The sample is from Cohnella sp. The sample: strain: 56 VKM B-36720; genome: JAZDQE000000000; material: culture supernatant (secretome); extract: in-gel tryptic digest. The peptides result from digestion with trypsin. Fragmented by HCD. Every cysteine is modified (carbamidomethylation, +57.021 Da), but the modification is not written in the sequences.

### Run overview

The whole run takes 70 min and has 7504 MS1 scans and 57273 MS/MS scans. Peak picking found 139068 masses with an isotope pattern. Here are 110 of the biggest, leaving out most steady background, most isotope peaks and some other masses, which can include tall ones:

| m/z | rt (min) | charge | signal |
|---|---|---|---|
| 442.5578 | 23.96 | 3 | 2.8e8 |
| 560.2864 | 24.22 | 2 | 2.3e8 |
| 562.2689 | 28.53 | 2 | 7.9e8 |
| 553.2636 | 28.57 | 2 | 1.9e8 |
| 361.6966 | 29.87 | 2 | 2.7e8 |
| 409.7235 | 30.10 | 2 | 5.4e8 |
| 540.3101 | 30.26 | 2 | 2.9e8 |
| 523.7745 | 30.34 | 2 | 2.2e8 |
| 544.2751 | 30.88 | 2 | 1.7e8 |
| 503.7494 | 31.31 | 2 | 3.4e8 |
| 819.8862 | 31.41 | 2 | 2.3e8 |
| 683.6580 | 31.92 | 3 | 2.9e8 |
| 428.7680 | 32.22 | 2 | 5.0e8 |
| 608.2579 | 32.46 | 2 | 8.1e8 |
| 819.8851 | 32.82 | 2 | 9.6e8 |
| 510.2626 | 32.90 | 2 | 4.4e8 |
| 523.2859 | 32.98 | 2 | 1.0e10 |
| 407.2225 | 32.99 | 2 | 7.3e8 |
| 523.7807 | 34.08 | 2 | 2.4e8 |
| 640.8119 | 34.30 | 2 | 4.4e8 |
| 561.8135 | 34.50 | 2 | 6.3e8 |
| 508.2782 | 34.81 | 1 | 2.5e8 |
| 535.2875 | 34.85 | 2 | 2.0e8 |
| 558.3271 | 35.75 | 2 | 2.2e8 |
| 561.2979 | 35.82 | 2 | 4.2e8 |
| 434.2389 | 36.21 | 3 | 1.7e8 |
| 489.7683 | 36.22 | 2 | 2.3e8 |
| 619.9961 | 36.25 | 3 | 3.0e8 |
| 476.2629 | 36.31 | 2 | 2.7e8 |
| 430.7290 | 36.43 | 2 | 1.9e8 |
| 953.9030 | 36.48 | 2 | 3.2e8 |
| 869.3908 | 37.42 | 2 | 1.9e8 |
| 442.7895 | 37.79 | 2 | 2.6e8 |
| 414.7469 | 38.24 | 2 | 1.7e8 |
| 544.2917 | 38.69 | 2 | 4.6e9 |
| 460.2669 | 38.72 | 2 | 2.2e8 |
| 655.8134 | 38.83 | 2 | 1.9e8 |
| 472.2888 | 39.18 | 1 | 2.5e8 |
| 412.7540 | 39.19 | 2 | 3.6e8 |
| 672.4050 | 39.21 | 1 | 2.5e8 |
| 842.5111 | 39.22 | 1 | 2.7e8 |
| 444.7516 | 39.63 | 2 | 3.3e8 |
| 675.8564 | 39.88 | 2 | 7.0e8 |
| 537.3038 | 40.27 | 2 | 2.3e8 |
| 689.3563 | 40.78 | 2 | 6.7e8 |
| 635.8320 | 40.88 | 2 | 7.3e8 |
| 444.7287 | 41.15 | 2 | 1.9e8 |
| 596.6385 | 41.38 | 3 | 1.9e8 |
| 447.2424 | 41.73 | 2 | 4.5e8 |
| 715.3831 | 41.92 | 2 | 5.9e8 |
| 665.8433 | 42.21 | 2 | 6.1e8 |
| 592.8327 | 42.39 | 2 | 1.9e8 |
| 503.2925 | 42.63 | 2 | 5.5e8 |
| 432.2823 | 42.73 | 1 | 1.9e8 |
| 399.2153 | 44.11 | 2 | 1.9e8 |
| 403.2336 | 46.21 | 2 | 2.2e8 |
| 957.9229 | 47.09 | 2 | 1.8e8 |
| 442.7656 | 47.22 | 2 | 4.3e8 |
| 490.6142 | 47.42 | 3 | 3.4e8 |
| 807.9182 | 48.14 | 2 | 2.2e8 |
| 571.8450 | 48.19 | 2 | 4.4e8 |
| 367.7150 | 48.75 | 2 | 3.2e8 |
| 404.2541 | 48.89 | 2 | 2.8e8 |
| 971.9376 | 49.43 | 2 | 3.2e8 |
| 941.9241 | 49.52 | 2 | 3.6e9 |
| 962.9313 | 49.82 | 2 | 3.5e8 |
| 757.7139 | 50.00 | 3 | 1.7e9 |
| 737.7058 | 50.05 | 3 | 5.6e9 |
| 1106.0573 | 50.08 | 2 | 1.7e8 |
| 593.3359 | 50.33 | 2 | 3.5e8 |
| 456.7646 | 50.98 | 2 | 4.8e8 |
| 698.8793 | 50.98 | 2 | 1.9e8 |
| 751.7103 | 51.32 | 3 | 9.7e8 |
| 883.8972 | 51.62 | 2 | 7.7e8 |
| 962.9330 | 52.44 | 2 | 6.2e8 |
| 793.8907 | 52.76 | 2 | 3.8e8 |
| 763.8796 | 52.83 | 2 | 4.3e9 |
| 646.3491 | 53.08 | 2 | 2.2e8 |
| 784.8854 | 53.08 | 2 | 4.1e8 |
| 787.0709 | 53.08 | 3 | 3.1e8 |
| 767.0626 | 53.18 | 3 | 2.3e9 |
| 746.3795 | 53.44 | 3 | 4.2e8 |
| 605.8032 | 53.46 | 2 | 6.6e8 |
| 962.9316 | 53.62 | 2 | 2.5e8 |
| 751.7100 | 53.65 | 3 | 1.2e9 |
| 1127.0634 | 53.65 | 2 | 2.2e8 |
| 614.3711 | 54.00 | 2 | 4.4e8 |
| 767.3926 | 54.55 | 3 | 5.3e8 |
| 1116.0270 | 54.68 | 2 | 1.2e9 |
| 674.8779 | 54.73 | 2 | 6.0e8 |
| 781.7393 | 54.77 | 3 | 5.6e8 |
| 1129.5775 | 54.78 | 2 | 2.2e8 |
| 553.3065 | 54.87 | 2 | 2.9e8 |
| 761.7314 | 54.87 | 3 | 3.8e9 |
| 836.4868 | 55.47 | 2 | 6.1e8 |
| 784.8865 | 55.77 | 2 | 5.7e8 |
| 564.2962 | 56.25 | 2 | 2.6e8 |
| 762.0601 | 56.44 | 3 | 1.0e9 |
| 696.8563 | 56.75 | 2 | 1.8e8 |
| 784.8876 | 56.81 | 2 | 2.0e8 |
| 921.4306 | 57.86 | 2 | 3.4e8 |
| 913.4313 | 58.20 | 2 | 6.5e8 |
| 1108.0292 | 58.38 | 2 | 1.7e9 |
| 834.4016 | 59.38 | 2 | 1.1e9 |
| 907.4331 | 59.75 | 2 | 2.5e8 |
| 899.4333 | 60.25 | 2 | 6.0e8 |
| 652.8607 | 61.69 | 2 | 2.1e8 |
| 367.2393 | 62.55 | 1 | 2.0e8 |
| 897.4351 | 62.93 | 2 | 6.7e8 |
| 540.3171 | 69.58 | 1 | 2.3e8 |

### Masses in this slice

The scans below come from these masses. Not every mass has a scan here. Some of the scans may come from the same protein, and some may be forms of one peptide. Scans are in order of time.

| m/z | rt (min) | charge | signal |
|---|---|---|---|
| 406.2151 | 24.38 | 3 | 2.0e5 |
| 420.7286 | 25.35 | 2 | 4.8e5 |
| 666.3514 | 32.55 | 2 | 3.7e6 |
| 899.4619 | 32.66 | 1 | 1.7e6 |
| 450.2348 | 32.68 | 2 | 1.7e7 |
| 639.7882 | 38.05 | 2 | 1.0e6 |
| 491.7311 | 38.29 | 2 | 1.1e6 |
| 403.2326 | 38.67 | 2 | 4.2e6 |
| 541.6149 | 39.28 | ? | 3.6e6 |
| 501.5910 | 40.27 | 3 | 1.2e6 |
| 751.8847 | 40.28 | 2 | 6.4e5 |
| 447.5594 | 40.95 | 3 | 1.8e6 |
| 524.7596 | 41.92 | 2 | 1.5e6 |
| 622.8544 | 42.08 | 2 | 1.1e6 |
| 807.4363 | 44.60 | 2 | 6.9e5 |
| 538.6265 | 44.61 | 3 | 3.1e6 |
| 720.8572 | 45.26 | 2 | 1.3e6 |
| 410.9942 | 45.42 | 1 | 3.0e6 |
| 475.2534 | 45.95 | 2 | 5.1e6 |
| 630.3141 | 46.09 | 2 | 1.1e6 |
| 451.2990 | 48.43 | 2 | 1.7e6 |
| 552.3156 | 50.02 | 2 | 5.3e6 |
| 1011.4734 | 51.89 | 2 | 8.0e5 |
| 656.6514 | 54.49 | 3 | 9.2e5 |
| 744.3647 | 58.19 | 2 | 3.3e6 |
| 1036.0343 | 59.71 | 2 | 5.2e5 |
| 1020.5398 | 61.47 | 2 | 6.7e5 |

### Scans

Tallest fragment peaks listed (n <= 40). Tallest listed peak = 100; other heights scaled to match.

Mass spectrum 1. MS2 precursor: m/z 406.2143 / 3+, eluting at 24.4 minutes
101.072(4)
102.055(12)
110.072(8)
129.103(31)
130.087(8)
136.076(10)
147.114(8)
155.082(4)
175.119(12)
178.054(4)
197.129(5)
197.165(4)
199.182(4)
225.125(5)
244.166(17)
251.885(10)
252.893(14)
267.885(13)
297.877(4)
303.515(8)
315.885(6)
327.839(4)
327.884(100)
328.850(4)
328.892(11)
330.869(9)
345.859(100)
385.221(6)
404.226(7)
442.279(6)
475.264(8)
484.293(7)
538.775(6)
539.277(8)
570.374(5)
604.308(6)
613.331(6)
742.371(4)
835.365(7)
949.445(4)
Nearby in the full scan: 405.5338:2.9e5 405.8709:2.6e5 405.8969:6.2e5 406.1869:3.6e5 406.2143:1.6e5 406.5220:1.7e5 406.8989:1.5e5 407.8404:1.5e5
Proposed peptide: LRDVEEAQTR (0.90)
From: Flagellar motor switch protein FliG (fliG, A0ABT6TIW1, Cohnella hashimotonis)
Fragment matches: {"175.12": "y1+", "404.23": "y3+", "475.26": "y4+", "604.31": "y5+", "385.22": "b3+", "484.29": "b4+", "613.33": "b5+", "742.37": "b6+", "101.07": "immonium Q", "102.06": "immonium E"}

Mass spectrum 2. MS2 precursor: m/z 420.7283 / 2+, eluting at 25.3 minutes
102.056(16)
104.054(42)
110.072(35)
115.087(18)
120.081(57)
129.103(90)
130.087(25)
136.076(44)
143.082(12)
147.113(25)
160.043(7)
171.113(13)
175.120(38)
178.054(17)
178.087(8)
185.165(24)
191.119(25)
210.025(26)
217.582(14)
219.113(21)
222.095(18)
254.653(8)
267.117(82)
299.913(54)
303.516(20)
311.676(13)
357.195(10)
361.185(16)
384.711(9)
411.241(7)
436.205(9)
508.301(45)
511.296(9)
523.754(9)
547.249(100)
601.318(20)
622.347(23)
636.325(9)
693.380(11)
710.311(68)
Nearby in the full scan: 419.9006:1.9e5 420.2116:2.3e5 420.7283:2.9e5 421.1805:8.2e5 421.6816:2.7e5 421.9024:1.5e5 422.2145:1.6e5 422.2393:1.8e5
Proposed peptide: FANPHVR (0.85)
From: Tagaturonate reductase (KB449_33760, A0ABT6TVH0, Cohnella hashimotonis)
Fragment matches: {"175.12": "y1+", "411.24": "y3+", "508.30": "y4+", "254.65": "y4++", "622.35": "y5+", "311.68": "y5++", "693.38": "y6+", "219.11": "b2+", "191.12": "a2+", "110.07": "immonium H", "120.08": "immonium F"}

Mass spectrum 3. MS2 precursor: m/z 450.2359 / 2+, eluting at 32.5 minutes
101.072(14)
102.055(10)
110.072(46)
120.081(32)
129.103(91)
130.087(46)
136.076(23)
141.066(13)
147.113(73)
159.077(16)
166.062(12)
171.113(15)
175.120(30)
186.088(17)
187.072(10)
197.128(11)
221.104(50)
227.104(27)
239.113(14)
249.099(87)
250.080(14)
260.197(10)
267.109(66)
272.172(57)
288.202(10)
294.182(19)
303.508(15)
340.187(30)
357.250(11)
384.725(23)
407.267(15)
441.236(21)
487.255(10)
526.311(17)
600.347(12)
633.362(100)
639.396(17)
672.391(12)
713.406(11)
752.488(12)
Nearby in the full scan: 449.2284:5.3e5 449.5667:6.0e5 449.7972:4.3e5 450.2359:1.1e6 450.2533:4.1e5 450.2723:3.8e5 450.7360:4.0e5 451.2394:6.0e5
Proposed peptide: EHPEIFK (0.90)
From: Fe-S cluster assembly protein SufB (sufB, A0ABT6TD87, Cohnella hashimotonis)
Fragment matches: {"147.11": "y1+", "294.18": "y2+", "407.27": "y3+", "633.36": "y5+", "267.11": "b2+", "129.10": "y1-H2O+", "130.09": "y1-NH3+", "249.10": "b2-H2O+", "102.06": "a1+", "239.11": "a2+", "227.10": "internal PE", "340.19": "internal PEI", "487.26": "internal PEIF", "110.07": "immonium H", "120.08": "immonium F"}

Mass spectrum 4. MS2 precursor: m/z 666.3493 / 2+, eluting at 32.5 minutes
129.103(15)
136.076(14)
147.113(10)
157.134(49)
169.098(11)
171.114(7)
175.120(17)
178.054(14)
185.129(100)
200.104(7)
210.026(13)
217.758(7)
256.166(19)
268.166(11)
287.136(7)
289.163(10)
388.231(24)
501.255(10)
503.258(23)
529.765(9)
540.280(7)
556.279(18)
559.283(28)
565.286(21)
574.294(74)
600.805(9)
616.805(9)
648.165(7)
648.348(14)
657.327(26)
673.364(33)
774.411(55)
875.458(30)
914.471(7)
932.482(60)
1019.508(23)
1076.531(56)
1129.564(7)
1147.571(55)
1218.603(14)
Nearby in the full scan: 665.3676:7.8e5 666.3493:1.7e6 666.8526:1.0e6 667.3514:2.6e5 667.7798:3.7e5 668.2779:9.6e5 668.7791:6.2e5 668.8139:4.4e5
Proposed peptide: IAAGSGTTVADVNR (0.99)
From: Signal recognition particle protein (ffh, A0ABT6THC9, Cohnella hashimotonis)
Fragment matches: {"175.12": "y1+", "289.16": "y2+", "388.23": "y3+", "503.26": "y4+", "574.29": "y5+", "673.36": "y6+", "774.41": "y7+", "875.46": "y8+", "932.48": "y9+", "1019.51": "y10+", "1076.53": "y11+", "1147.57": "y12+", "1218.60": "y13+", "185.13": "b2+", "256.17": "b3+", "556.28": "y5-H2O+", "914.47": "y9-H2O+", "501.26": "y10-H2O++", "529.77": "y11-H2O++", "1129.56": "y12-H2O+", "565.29": "y12-H2O++", "600.81": "y13-H2O++", "540.28": "b7-H2O+", "157.13": "a2+", "171.11": "internal VA", "200.10": "internal AAG", "287.14": "internal AAGS"}

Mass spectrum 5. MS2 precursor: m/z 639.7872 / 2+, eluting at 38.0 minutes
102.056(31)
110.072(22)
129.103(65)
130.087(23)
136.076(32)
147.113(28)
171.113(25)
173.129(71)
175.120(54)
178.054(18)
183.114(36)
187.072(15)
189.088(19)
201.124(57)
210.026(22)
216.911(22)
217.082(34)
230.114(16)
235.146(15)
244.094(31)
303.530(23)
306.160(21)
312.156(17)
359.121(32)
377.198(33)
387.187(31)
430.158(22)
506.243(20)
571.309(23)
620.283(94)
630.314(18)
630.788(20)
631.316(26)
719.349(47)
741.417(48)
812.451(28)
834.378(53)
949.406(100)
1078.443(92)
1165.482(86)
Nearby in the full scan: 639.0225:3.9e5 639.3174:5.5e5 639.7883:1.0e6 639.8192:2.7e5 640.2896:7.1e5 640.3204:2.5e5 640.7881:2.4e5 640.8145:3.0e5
Proposed peptide: LSEDDVNEAMR (0.99)
From: Signal recognition particle protein (ffh, A0ABT6THC9, Cohnella hashimotonis)
Fragment matches: {"175.12": "y1+", "306.16": "y2+", "377.20": "y3+", "506.24": "y4+", "620.28": "y5+", "719.35": "y6+", "834.38": "y7+", "949.41": "y8+", "1078.44": "y9+", "1165.48": "y10+", "201.12": "b2+", "183.11": "b2-H2O+", "312.16": "b3-H2O+", "173.13": "a2+", "189.09": "internal SE-CO", "217.08": "internal SE", "244.09": "internal NE", "102.06": "immonium E"}

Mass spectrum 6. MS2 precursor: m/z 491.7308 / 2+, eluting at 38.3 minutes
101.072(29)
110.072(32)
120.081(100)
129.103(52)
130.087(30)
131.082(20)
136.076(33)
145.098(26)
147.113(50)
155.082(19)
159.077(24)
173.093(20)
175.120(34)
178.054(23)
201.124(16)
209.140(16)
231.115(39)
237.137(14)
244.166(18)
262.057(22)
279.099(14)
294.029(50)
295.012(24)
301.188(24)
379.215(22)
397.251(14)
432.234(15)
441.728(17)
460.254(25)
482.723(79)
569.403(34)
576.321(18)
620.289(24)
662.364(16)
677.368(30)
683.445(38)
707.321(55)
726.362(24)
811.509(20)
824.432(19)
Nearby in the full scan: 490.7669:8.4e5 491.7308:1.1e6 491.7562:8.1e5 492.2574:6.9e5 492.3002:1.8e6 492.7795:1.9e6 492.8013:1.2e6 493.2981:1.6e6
Proposed peptide: QFSGMMGPK (0.99)
From: Signal recognition particle protein (ffh, A0ABT6THC9, Cohnella hashimotonis)
Fragment matches: {"147.11": "y1+", "244.17": "y2+", "301.19": "y3+", "432.23": "y4+", "620.29": "y6+", "707.32": "y7+", "129.10": "y1-H2O+", "130.09": "y1-NH3+", "101.07": "a1+", "482.72": "p-H2O++", "120.08": "immonium F"}

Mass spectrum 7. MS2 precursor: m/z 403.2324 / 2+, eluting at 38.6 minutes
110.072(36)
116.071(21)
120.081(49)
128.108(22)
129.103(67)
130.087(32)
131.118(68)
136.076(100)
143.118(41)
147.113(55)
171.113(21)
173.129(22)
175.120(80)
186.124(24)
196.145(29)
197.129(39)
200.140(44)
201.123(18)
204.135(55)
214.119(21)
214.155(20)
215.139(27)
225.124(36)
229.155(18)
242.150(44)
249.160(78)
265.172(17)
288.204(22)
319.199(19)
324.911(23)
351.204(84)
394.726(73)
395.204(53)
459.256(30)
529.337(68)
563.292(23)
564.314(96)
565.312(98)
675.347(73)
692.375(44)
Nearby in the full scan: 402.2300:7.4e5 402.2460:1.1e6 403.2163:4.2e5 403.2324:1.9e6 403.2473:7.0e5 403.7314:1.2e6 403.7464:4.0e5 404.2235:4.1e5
Proposed peptide: LQNVFGK (0.98)
From: Signal recognition particle protein (ffh, A0ABT6THC9, Cohnella hashimotonis)
Fragment matches: {"147.11": "y1+", "204.14": "y2+", "351.20": "y3+", "564.31": "y5+", "692.38": "y6+", "242.15": "b2+", "129.10": "y1-H2O+", "130.09": "y1-NH3+", "186.12": "y2-H2O+", "675.35": "y6-NH3+", "225.12": "b2-NH3+", "214.16": "a2+", "120.08": "immonium F"}

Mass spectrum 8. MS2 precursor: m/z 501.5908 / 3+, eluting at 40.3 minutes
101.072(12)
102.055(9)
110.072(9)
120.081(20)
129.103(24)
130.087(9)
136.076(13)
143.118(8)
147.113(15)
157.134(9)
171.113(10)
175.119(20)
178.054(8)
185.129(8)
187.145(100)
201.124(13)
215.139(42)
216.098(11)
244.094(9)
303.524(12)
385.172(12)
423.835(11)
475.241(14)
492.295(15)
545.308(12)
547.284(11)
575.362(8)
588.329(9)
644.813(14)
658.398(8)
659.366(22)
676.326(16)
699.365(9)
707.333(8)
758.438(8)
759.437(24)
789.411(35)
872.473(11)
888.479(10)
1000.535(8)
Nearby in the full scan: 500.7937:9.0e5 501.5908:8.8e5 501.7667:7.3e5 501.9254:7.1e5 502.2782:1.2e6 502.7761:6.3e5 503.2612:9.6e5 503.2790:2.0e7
Proposed peptide: TLAGCGANVAIHYR (0.99)
From: SDR family oxidoreductase (KB449_21850, A0ABT6TM16, Cohnella hashimotonis)
Fragment matches: {"175.12": "y1+", "475.24": "y3+", "588.33": "y4+", "659.37": "y5+", "758.44": "y6+", "872.47": "y7+", "1000.54": "y9+", "644.81": "y12++", "215.14": "b2+", "187.15": "a2+", "143.12": "internal VA-CO", "157.13": "internal LA-CO", "171.11": "internal VA", "185.13": "internal LA", "110.07": "immonium H", "136.08": "immonium Y"}

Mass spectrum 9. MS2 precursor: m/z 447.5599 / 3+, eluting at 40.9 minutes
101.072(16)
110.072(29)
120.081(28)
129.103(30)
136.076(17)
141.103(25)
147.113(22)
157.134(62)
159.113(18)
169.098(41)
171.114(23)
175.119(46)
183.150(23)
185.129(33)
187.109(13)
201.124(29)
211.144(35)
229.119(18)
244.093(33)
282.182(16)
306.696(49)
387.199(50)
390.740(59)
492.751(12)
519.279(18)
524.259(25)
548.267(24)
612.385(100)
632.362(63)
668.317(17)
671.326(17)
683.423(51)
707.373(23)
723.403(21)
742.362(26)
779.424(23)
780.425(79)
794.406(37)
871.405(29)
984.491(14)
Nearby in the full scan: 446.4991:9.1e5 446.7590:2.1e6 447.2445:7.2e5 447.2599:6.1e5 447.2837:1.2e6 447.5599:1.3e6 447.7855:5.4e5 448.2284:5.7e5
Proposed peptide: IDQLEAFHPDR (0.99)
From: Signal recognition particle protein (ffh, A0ABT6THC9, Cohnella hashimotonis)
Fragment matches: {"175.12": "y1+", "387.20": "y3+", "524.26": "y4+", "671.33": "y5+", "742.36": "y6+", "871.41": "y7+", "984.49": "y8+", "492.75": "y8++", "229.12": "b2+", "548.27": "y9-NH3++", "201.12": "a2+", "101.07": "immonium Q", "110.07": "immonium H", "120.08": "immonium F"}

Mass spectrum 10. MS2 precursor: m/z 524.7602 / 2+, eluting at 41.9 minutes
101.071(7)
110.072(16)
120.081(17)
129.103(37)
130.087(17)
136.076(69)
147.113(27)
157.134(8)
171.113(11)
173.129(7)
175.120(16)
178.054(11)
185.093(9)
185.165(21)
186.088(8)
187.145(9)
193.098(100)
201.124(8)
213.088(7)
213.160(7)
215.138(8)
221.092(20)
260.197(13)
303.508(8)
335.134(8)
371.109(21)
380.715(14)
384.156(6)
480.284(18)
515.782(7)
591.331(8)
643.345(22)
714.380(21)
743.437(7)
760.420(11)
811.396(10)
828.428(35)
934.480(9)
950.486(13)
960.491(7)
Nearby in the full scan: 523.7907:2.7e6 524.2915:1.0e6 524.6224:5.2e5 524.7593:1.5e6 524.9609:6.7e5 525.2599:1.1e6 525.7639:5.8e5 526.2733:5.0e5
Proposed peptide: GYNAYGYLK (0.99)
From: Peptide chain release factor 2 (prfB, A0ABT6TU88, Cohnella hashimotonis)
Fragment matches: {"147.11": "y1+", "260.20": "y2+", "480.28": "y4+", "643.35": "y5+", "714.38": "y6+", "828.43": "y7+", "221.09": "b2+", "335.13": "b3+", "129.10": "y1-H2O+", "130.09": "y1-NH3+", "811.40": "y7-NH3+", "193.10": "a2+", "186.09": "internal NA", "384.16": "internal YGY", "136.08": "immonium Y"}

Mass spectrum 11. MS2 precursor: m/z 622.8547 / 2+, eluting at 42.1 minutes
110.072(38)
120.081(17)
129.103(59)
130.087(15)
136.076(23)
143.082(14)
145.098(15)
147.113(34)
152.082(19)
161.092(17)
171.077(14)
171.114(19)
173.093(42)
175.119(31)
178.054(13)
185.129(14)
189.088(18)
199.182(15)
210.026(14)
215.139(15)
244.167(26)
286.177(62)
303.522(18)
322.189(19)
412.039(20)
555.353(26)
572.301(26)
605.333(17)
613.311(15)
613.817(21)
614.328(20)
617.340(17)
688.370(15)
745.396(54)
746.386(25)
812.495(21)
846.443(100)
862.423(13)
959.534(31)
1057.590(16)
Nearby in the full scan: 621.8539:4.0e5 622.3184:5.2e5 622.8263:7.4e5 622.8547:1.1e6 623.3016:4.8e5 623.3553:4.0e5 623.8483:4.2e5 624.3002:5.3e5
Proposed peptide: TALITGASGQLGR (0.99)
From: SDR family oxidoreductase (KB449_21850, A0ABT6TM16, Cohnella hashimotonis)
Fragment matches: {"175.12": "y1+", "617.34": "y6+", "688.37": "y7+", "745.40": "y8+", "846.44": "y9+", "959.53": "y10+", "173.09": "b2+", "286.18": "b3+", "145.10": "a2+"}

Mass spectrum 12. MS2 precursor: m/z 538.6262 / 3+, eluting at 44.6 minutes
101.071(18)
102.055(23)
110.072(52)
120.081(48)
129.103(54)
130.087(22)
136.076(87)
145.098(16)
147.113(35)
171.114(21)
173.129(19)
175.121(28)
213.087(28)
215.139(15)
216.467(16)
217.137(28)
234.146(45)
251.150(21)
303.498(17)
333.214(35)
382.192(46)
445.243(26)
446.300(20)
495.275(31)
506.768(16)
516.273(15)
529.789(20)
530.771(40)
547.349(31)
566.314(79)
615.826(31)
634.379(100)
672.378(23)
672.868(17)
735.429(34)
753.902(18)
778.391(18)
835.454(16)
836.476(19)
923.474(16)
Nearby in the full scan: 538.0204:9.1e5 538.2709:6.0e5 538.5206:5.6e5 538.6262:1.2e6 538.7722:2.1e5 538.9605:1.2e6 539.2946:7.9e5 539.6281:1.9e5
Proposed peptide: MIHLAPDTTSTIVSK (0.99)
From: Fe-S cluster assembly protein SufB (sufB, A0ABT6TD87, Cohnella hashimotonis)
Fragment matches: {"147.11": "y1+", "234.15": "y2+", "333.21": "y3+", "446.30": "y4+", "547.35": "y5+", "634.38": "y6+", "735.43": "y7+", "836.48": "y8+", "382.19": "b3+", "495.28": "b4+", "566.31": "b5+", "778.39": "b7+", "129.10": "y1-H2O+", "130.09": "y1-NH3+", "215.14": "y4-NH3++", "516.27": "y10-NH3++", "217.14": "a2+", "213.09": "internal PD", "251.15": "internal IH", "110.07": "immonium H"}

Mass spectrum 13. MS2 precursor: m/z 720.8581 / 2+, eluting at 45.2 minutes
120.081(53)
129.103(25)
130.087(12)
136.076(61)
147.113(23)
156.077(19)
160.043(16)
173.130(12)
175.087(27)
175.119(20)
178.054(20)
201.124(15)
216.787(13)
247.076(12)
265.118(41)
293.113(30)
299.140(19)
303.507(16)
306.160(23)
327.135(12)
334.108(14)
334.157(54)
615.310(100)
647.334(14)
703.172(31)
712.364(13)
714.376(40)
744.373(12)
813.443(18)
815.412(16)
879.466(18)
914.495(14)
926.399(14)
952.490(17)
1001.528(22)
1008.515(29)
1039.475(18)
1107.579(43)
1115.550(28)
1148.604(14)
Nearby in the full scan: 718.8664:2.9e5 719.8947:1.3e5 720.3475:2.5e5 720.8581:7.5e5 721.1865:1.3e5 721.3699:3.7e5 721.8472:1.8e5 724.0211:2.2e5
Proposed peptide: EYFSTVVPAADNK (0.99)
From: Fe-S cluster assembly protein SufB (sufB, A0ABT6TD87, Cohnella hashimotonis)
Fragment matches: {"147.11": "y1+", "615.31": "y6+", "714.38": "y7+", "813.44": "y8+", "914.50": "y9+", "1001.53": "y10+", "1148.60": "y11+", "293.11": "b2+", "129.10": "y1-H2O+", "130.09": "y1-NH3+", "647.33": "y12-H2O++", "265.12": "a2+", "173.13": "internal TV-CO", "201.12": "internal TV", "120.08": "immonium F", "136.08": "immonium Y"}

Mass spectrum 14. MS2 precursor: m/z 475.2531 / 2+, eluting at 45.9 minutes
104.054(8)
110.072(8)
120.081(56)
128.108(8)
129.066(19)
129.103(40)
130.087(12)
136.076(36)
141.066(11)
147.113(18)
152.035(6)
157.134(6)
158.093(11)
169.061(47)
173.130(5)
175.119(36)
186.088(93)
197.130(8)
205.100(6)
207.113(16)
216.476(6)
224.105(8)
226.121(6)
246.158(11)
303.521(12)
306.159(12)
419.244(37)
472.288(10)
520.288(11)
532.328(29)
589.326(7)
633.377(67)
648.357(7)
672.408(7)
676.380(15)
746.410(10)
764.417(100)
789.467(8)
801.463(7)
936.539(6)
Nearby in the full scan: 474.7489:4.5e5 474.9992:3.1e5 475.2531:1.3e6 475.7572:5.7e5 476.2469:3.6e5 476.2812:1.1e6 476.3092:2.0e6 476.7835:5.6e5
Proposed peptide: GQMTILMR (0.99)
From: DinB family protein (KB449_02145, A0ABT6TD17, Cohnella hashimotonis)
Fragment matches: {"175.12": "y1+", "306.16": "y2+", "419.24": "y3+", "532.33": "y4+", "633.38": "y5+", "764.42": "y6+", "186.09": "b2+", "746.41": "y6-H2O+", "169.06": "b2-NH3+", "158.09": "a2+", "104.05": "immonium M"}

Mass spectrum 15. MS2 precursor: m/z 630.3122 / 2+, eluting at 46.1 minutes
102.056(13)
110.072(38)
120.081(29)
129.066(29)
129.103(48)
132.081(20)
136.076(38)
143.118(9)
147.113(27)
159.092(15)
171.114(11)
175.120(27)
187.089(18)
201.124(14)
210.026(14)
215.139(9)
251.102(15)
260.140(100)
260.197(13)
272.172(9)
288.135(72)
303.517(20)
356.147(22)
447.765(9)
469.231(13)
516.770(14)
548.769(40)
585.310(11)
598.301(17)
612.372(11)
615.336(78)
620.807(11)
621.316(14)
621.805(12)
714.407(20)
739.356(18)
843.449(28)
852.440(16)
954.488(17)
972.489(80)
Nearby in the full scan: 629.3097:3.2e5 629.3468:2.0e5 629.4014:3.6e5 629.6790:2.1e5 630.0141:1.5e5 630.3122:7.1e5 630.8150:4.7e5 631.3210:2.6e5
Proposed peptide: TWEEVPEEIK (0.99)
From: Fe-S cluster assembly protein SufB (sufB, A0ABT6TD87, Cohnella hashimotonis)
Fragment matches: {"147.11": "y1+", "260.20": "y2+", "615.34": "y5+", "714.41": "y6+", "843.45": "y7+", "972.49": "y8+", "288.14": "b2+", "129.10": "y1-H2O+", "954.49": "y8-H2O+", "260.14": "a2+", "621.81": "p-NH3++", "356.15": "internal PEE", "469.23": "internal PEEI", "102.06": "immonium E", "159.09": "immonium W"}

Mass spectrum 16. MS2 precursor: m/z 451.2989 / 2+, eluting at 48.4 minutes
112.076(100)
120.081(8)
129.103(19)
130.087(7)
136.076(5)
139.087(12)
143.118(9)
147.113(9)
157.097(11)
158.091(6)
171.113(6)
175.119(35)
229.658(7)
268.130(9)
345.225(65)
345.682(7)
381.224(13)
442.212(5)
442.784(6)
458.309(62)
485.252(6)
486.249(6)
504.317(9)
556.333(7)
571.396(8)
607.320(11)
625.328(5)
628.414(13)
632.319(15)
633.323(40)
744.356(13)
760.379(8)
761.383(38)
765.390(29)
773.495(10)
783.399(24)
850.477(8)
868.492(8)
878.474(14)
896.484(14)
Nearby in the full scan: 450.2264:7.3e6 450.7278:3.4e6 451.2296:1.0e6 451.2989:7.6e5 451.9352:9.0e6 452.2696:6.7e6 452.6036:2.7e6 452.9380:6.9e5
Proposed peptide: KGIVPFLK (0.90)
From: fructose-bisphosphate aldolase (DFP98_11710, A0A3D9JLV9, Cohnella phaseoli)
Fragment matches: {"147.11": "y1+", "504.32": "y4+", "773.50": "y7+", "129.10": "y1-H2O+", "130.09": "y1-NH3+", "442.78": "p-NH3++", "120.08": "immonium F"}
Probably co-isolated: ELRPETGLLGIR [z=3] - y1+ 175.12, y3+ 345.23, y4+ 458.31, y5+ 571.40, b5+ 625.33, y6+ 628.41, b7+ 783.40, b8+ 896.48

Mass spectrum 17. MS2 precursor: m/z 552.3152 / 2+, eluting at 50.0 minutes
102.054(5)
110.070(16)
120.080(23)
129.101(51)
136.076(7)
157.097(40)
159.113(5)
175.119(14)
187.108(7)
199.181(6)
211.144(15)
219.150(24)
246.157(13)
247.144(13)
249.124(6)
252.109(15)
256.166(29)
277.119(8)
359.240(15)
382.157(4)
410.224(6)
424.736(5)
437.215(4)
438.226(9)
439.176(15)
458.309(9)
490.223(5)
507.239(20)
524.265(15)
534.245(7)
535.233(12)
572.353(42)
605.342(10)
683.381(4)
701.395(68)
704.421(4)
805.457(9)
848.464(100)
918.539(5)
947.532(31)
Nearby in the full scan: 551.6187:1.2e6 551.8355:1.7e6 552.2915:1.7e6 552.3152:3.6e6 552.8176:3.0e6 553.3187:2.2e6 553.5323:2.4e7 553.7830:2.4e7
Proposed peptide: GVVFEQVVAR (0.99)
From: Phosphate propanoyltransferase (DFP98_103335, A0A3D9KJL8, Cohnella phaseoli)
Fragment matches: {"175.12": "y1+", "246.16": "y2+", "572.35": "y5+", "701.40": "y6+", "848.46": "y7+", "424.74": "y7++", "947.53": "y8+", "157.10": "b2+", "256.17": "b3+", "683.38": "y6-H2O+", "129.10": "a2+", "219.15": "internal VF-CO", "247.14": "internal VF", "249.12": "internal FE-CO", "277.12": "internal FE", "102.05": "immonium E", "120.08": "immonium F"}

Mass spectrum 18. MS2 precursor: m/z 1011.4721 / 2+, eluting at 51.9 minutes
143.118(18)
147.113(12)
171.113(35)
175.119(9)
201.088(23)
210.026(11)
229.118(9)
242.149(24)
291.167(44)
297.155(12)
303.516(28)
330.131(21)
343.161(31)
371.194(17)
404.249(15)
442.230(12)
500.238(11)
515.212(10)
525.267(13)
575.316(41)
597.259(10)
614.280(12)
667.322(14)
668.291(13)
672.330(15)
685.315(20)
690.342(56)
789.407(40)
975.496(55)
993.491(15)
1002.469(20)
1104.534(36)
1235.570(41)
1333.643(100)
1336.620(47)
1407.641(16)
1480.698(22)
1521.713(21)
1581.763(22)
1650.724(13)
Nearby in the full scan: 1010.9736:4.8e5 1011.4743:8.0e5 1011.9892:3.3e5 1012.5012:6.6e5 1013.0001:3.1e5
Proposed peptide: AVAEENATMEWVDGNIGSK at M+1 (0.99)
From: Fe-S cluster assembly protein SufB (sufB, A0ABT6TD87, Cohnella hashimotonis)
Fragment matches: {"147.11": "y1+", "291.17": "y3+", "404.25": "y4+", "575.32": "y6+", "690.34": "y7+", "789.41": "y8+", "975.50": "y9+", "1104.53": "y10+", "1235.57": "y11+", "1336.62": "y12+", "1407.64": "y13+", "1521.71": "y14+", "1650.72": "y15+", "171.11": "b2+", "242.15": "b3+", "371.19": "b4+", "500.24": "b5+", "614.28": "b6+", "685.32": "b7+", "672.33": "y7-H2O+", "597.26": "b6-NH3+", "668.29": "b7-NH3+", "143.12": "a2+", "1002.47": "p-NH3++", "201.09": "internal AE", "330.13": "internal AEE"}

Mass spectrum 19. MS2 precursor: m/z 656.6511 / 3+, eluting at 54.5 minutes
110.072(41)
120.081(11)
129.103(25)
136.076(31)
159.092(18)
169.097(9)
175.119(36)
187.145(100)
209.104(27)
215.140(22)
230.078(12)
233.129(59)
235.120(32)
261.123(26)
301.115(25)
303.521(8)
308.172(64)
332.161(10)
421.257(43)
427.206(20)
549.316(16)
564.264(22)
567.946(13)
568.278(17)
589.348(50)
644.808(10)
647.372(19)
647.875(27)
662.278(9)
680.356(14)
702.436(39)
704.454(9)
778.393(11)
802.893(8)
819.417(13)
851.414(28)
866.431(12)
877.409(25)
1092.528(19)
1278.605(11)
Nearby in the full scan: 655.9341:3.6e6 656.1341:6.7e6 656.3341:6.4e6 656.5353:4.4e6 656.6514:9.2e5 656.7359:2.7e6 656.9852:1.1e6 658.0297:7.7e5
Proposed peptide: TISEMKGEPEWMLNFR (0.90)
From: Fe-S cluster assembly protein SufB (sufB, A0ABT6TD87, Cohnella hashimotonis)
Fragment matches: {"175.12": "y1+", "549.32": "y4+", "680.36": "y5+", "866.43": "y6+", "1092.53": "y8+", "1278.61": "y10+", "877.41": "y14++", "215.14": "b2+", "644.81": "b11++", "187.15": "a2+", "120.08": "immonium F", "159.09": "immonium W"}

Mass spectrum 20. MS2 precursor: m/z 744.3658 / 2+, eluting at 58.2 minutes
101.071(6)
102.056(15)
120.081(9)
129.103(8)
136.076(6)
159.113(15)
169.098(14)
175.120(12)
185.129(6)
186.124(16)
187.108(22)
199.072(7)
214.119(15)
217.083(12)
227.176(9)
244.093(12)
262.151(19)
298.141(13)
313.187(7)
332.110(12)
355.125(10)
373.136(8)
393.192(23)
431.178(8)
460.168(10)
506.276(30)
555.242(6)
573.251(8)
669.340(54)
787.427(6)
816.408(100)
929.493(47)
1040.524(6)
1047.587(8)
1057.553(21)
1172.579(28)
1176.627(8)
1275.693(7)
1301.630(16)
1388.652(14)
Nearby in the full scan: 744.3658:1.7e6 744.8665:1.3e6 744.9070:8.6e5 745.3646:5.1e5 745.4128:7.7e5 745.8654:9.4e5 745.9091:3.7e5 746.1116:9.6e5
Proposed peptide: VSEDQLFYLMSR (0.99)
From: Fe-S cluster assembly protein SufB (sufB, A0ABT6TD87, Cohnella hashimotonis)
Fragment matches: {"175.12": "y1+", "262.15": "y2+", "393.19": "y3+", "506.28": "y4+", "669.34": "y5+", "816.41": "y6+", "929.49": "y7+", "1057.55": "y8+", "1172.58": "y9+", "1301.63": "y10+", "1388.65": "y11+", "187.11": "b2+", "431.18": "b4+", "1040.52": "y8-NH3+", "169.10": "b2-H2O+", "298.14": "b3-H2O+", "159.11": "a2+", "199.07": "internal SE-H2O", "217.08": "internal SE", "244.09": "internal DQ", "332.11": "internal SED", "355.13": "internal EDQ-H2O", "373.14": "internal EDQ", "460.17": "internal SEDQ", "101.07": "immonium Q", "102.06": "immonium E", "120.08": "immonium F", "136.08": "immonium Y"}

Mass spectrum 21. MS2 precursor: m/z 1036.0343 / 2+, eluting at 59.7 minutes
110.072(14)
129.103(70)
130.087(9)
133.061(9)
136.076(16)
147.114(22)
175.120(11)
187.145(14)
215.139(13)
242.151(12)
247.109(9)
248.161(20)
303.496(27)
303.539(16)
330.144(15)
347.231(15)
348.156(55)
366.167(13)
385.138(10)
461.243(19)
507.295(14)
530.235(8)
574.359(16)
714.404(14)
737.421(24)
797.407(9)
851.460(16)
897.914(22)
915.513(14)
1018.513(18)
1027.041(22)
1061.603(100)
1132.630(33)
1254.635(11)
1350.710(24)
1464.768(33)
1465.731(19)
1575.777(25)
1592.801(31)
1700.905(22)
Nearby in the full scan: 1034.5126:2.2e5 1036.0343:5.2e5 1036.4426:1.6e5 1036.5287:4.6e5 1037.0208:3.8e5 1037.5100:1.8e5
Proposed peptide: YTTIQNW[+31.9898]APNIYNLVTK (0.90)
From: Fe-S cluster assembly protein SufB (sufB, A0ABT6TD87, Cohnella hashimotonis)
Fragment matches: {"147.11": "y1+", "248.16": "y2+", "347.23": "y3+", "574.36": "y5+", "737.42": "y6+", "1061.60": "y9+", "1132.63": "y10+", "1350.71": "y11+", "1464.77": "y12+", "1592.80": "y13+", "366.17": "b3+", "129.10": "y1-H2O+", "130.09": "y1-NH3+", "1575.78": "y13-NH3+", "247.11": "b2-H2O+", "348.16": "b3-H2O+", "461.24": "b4-H2O+", "187.15": "internal TI-CO", "215.14": "internal TI", "242.15": "internal IQ", "136.08": "immonium Y"}

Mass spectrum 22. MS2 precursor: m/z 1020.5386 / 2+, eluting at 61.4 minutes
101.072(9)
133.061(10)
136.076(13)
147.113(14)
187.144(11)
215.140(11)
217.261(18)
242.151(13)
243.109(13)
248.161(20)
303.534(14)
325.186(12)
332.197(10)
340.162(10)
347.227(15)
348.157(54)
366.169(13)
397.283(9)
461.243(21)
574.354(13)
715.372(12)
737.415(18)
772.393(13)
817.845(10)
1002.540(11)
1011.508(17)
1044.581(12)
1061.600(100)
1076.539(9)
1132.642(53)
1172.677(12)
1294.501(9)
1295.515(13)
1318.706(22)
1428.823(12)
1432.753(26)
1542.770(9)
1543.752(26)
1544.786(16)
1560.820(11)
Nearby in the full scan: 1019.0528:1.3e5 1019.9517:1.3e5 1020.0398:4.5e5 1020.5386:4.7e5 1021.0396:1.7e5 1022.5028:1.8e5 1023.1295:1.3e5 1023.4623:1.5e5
Proposed peptide: YTTIQNWAPNIYNLVTK at M+1 (0.99)
From: Fe-S cluster assembly protein SufB (sufB, A0ABT6TD87, Cohnella hashimotonis)
Fragment matches: {"147.11": "y1+", "248.16": "y2+", "347.23": "y3+", "574.35": "y5+", "737.42": "y6+", "1061.60": "y9+", "1132.64": "y10+", "1318.71": "y11+", "1432.75": "y12+", "1560.82": "y13+", "366.17": "b3+", "1044.58": "y9-NH3+", "772.39": "y13-NH3++", "348.16": "b3-H2O+", "461.24": "b4-H2O+", "1011.51": "p-NH3++", "187.14": "internal TI-CO", "215.14": "internal TI", "242.15": "internal IQ", "243.11": "internal QN", "325.19": "internal PNI", "101.07": "immonium Q", "136.08": "immonium Y"}

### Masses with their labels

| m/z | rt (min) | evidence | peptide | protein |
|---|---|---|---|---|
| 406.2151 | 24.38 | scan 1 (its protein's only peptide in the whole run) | LRDVEEAQTR | fliG (rests on one peptide) |
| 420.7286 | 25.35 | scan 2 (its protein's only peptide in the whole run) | FANPHVR | Tagaturonate reductase (A0ABT6TVH0) (rests on one peptide) |
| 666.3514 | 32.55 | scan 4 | IAAGSGTTVADVNR | ffh |
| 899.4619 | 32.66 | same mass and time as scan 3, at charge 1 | EHPEIFK | sufB |
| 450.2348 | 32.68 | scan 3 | EHPEIFK | sufB |
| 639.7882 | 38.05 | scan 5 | LSEDDVNEAMR | ffh |
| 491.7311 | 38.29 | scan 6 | QFSGMMGPK | ffh |
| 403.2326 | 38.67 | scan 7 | LQNVFGK | ffh |
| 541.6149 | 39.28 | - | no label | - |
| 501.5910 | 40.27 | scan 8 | TLAGCGANVAIHYR | SDR family oxidoreductase (A0ABT6TM16) |
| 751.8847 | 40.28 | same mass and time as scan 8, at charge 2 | TLAGCGANVAIHYR | SDR family oxidoreductase (A0ABT6TM16) |
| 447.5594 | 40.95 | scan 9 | IDQLEAFHPDR | ffh |
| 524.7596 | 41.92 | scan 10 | GYNAYGYLK | prfB |
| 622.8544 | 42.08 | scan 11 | TALITGASGQLGR | SDR family oxidoreductase (A0ABT6TM16) |
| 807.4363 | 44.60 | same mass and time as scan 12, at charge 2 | MIHLAPDTTSTIVSK | sufB |
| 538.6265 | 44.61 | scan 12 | MIHLAPDTTSTIVSK | sufB |
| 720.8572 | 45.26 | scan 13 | EYFSTVVPAADNK | sufB |
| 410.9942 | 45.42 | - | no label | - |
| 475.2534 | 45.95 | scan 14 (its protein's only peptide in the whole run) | GQMTILMR | DinB family protein (A0ABT6TD17) (rests on one peptide) |
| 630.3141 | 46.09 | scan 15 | TWEEVPEEIK | sufB |
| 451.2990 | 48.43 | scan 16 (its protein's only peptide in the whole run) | KGIVPFLK | fructose-bisphosphate aldolase (A0A3D9JLV9) (rests on one peptide) |
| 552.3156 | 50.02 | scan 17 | GVVFEQVVAR | Phosphate propanoyltransferase (A0A3D9KJL8) |
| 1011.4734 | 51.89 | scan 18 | AVAEENATMEWVDGNIGSK at M+1 | sufB |
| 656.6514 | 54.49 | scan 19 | TISEMKGEPEWMLNFR | sufB |
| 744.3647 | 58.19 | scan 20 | VSEDQLFYLMSR | sufB |
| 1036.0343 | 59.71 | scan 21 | YTTIQNW[+31.9898]APNIYNLVTK | sufB |
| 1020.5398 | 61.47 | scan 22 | YTTIQNWAPNIYNLVTK at M+1 | sufB |

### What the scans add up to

- Scans 3, 12, 13, 15, 18, 19, 20, 21 and 22: 8 peptides of Fe-S cluster assembly protein SufB (sufB, A0ABT6TD87, Cohnella hashimotonis). These scans cover residues 36-51, 91-100, 152-171, 258-274, 276-294, 331-345 and 410-421 of its 465 residues.
- Scans 4, 5, 6, 7 and 9: 5 peptides of Signal recognition particle protein (ffh, A0ABT6THC9, Cohnella hashimotonis). These scans cover residues 10-16, 23-33, 279-289, 401-414 and 428-436 of its 461 residues.
- Scans 8 and 11: 2 peptides of SDR family oxidoreductase (KB449_21850, A0ABT6TM16, Cohnella hashimotonis). These scans cover residues 9-21 and 26-39 of its 253 residues.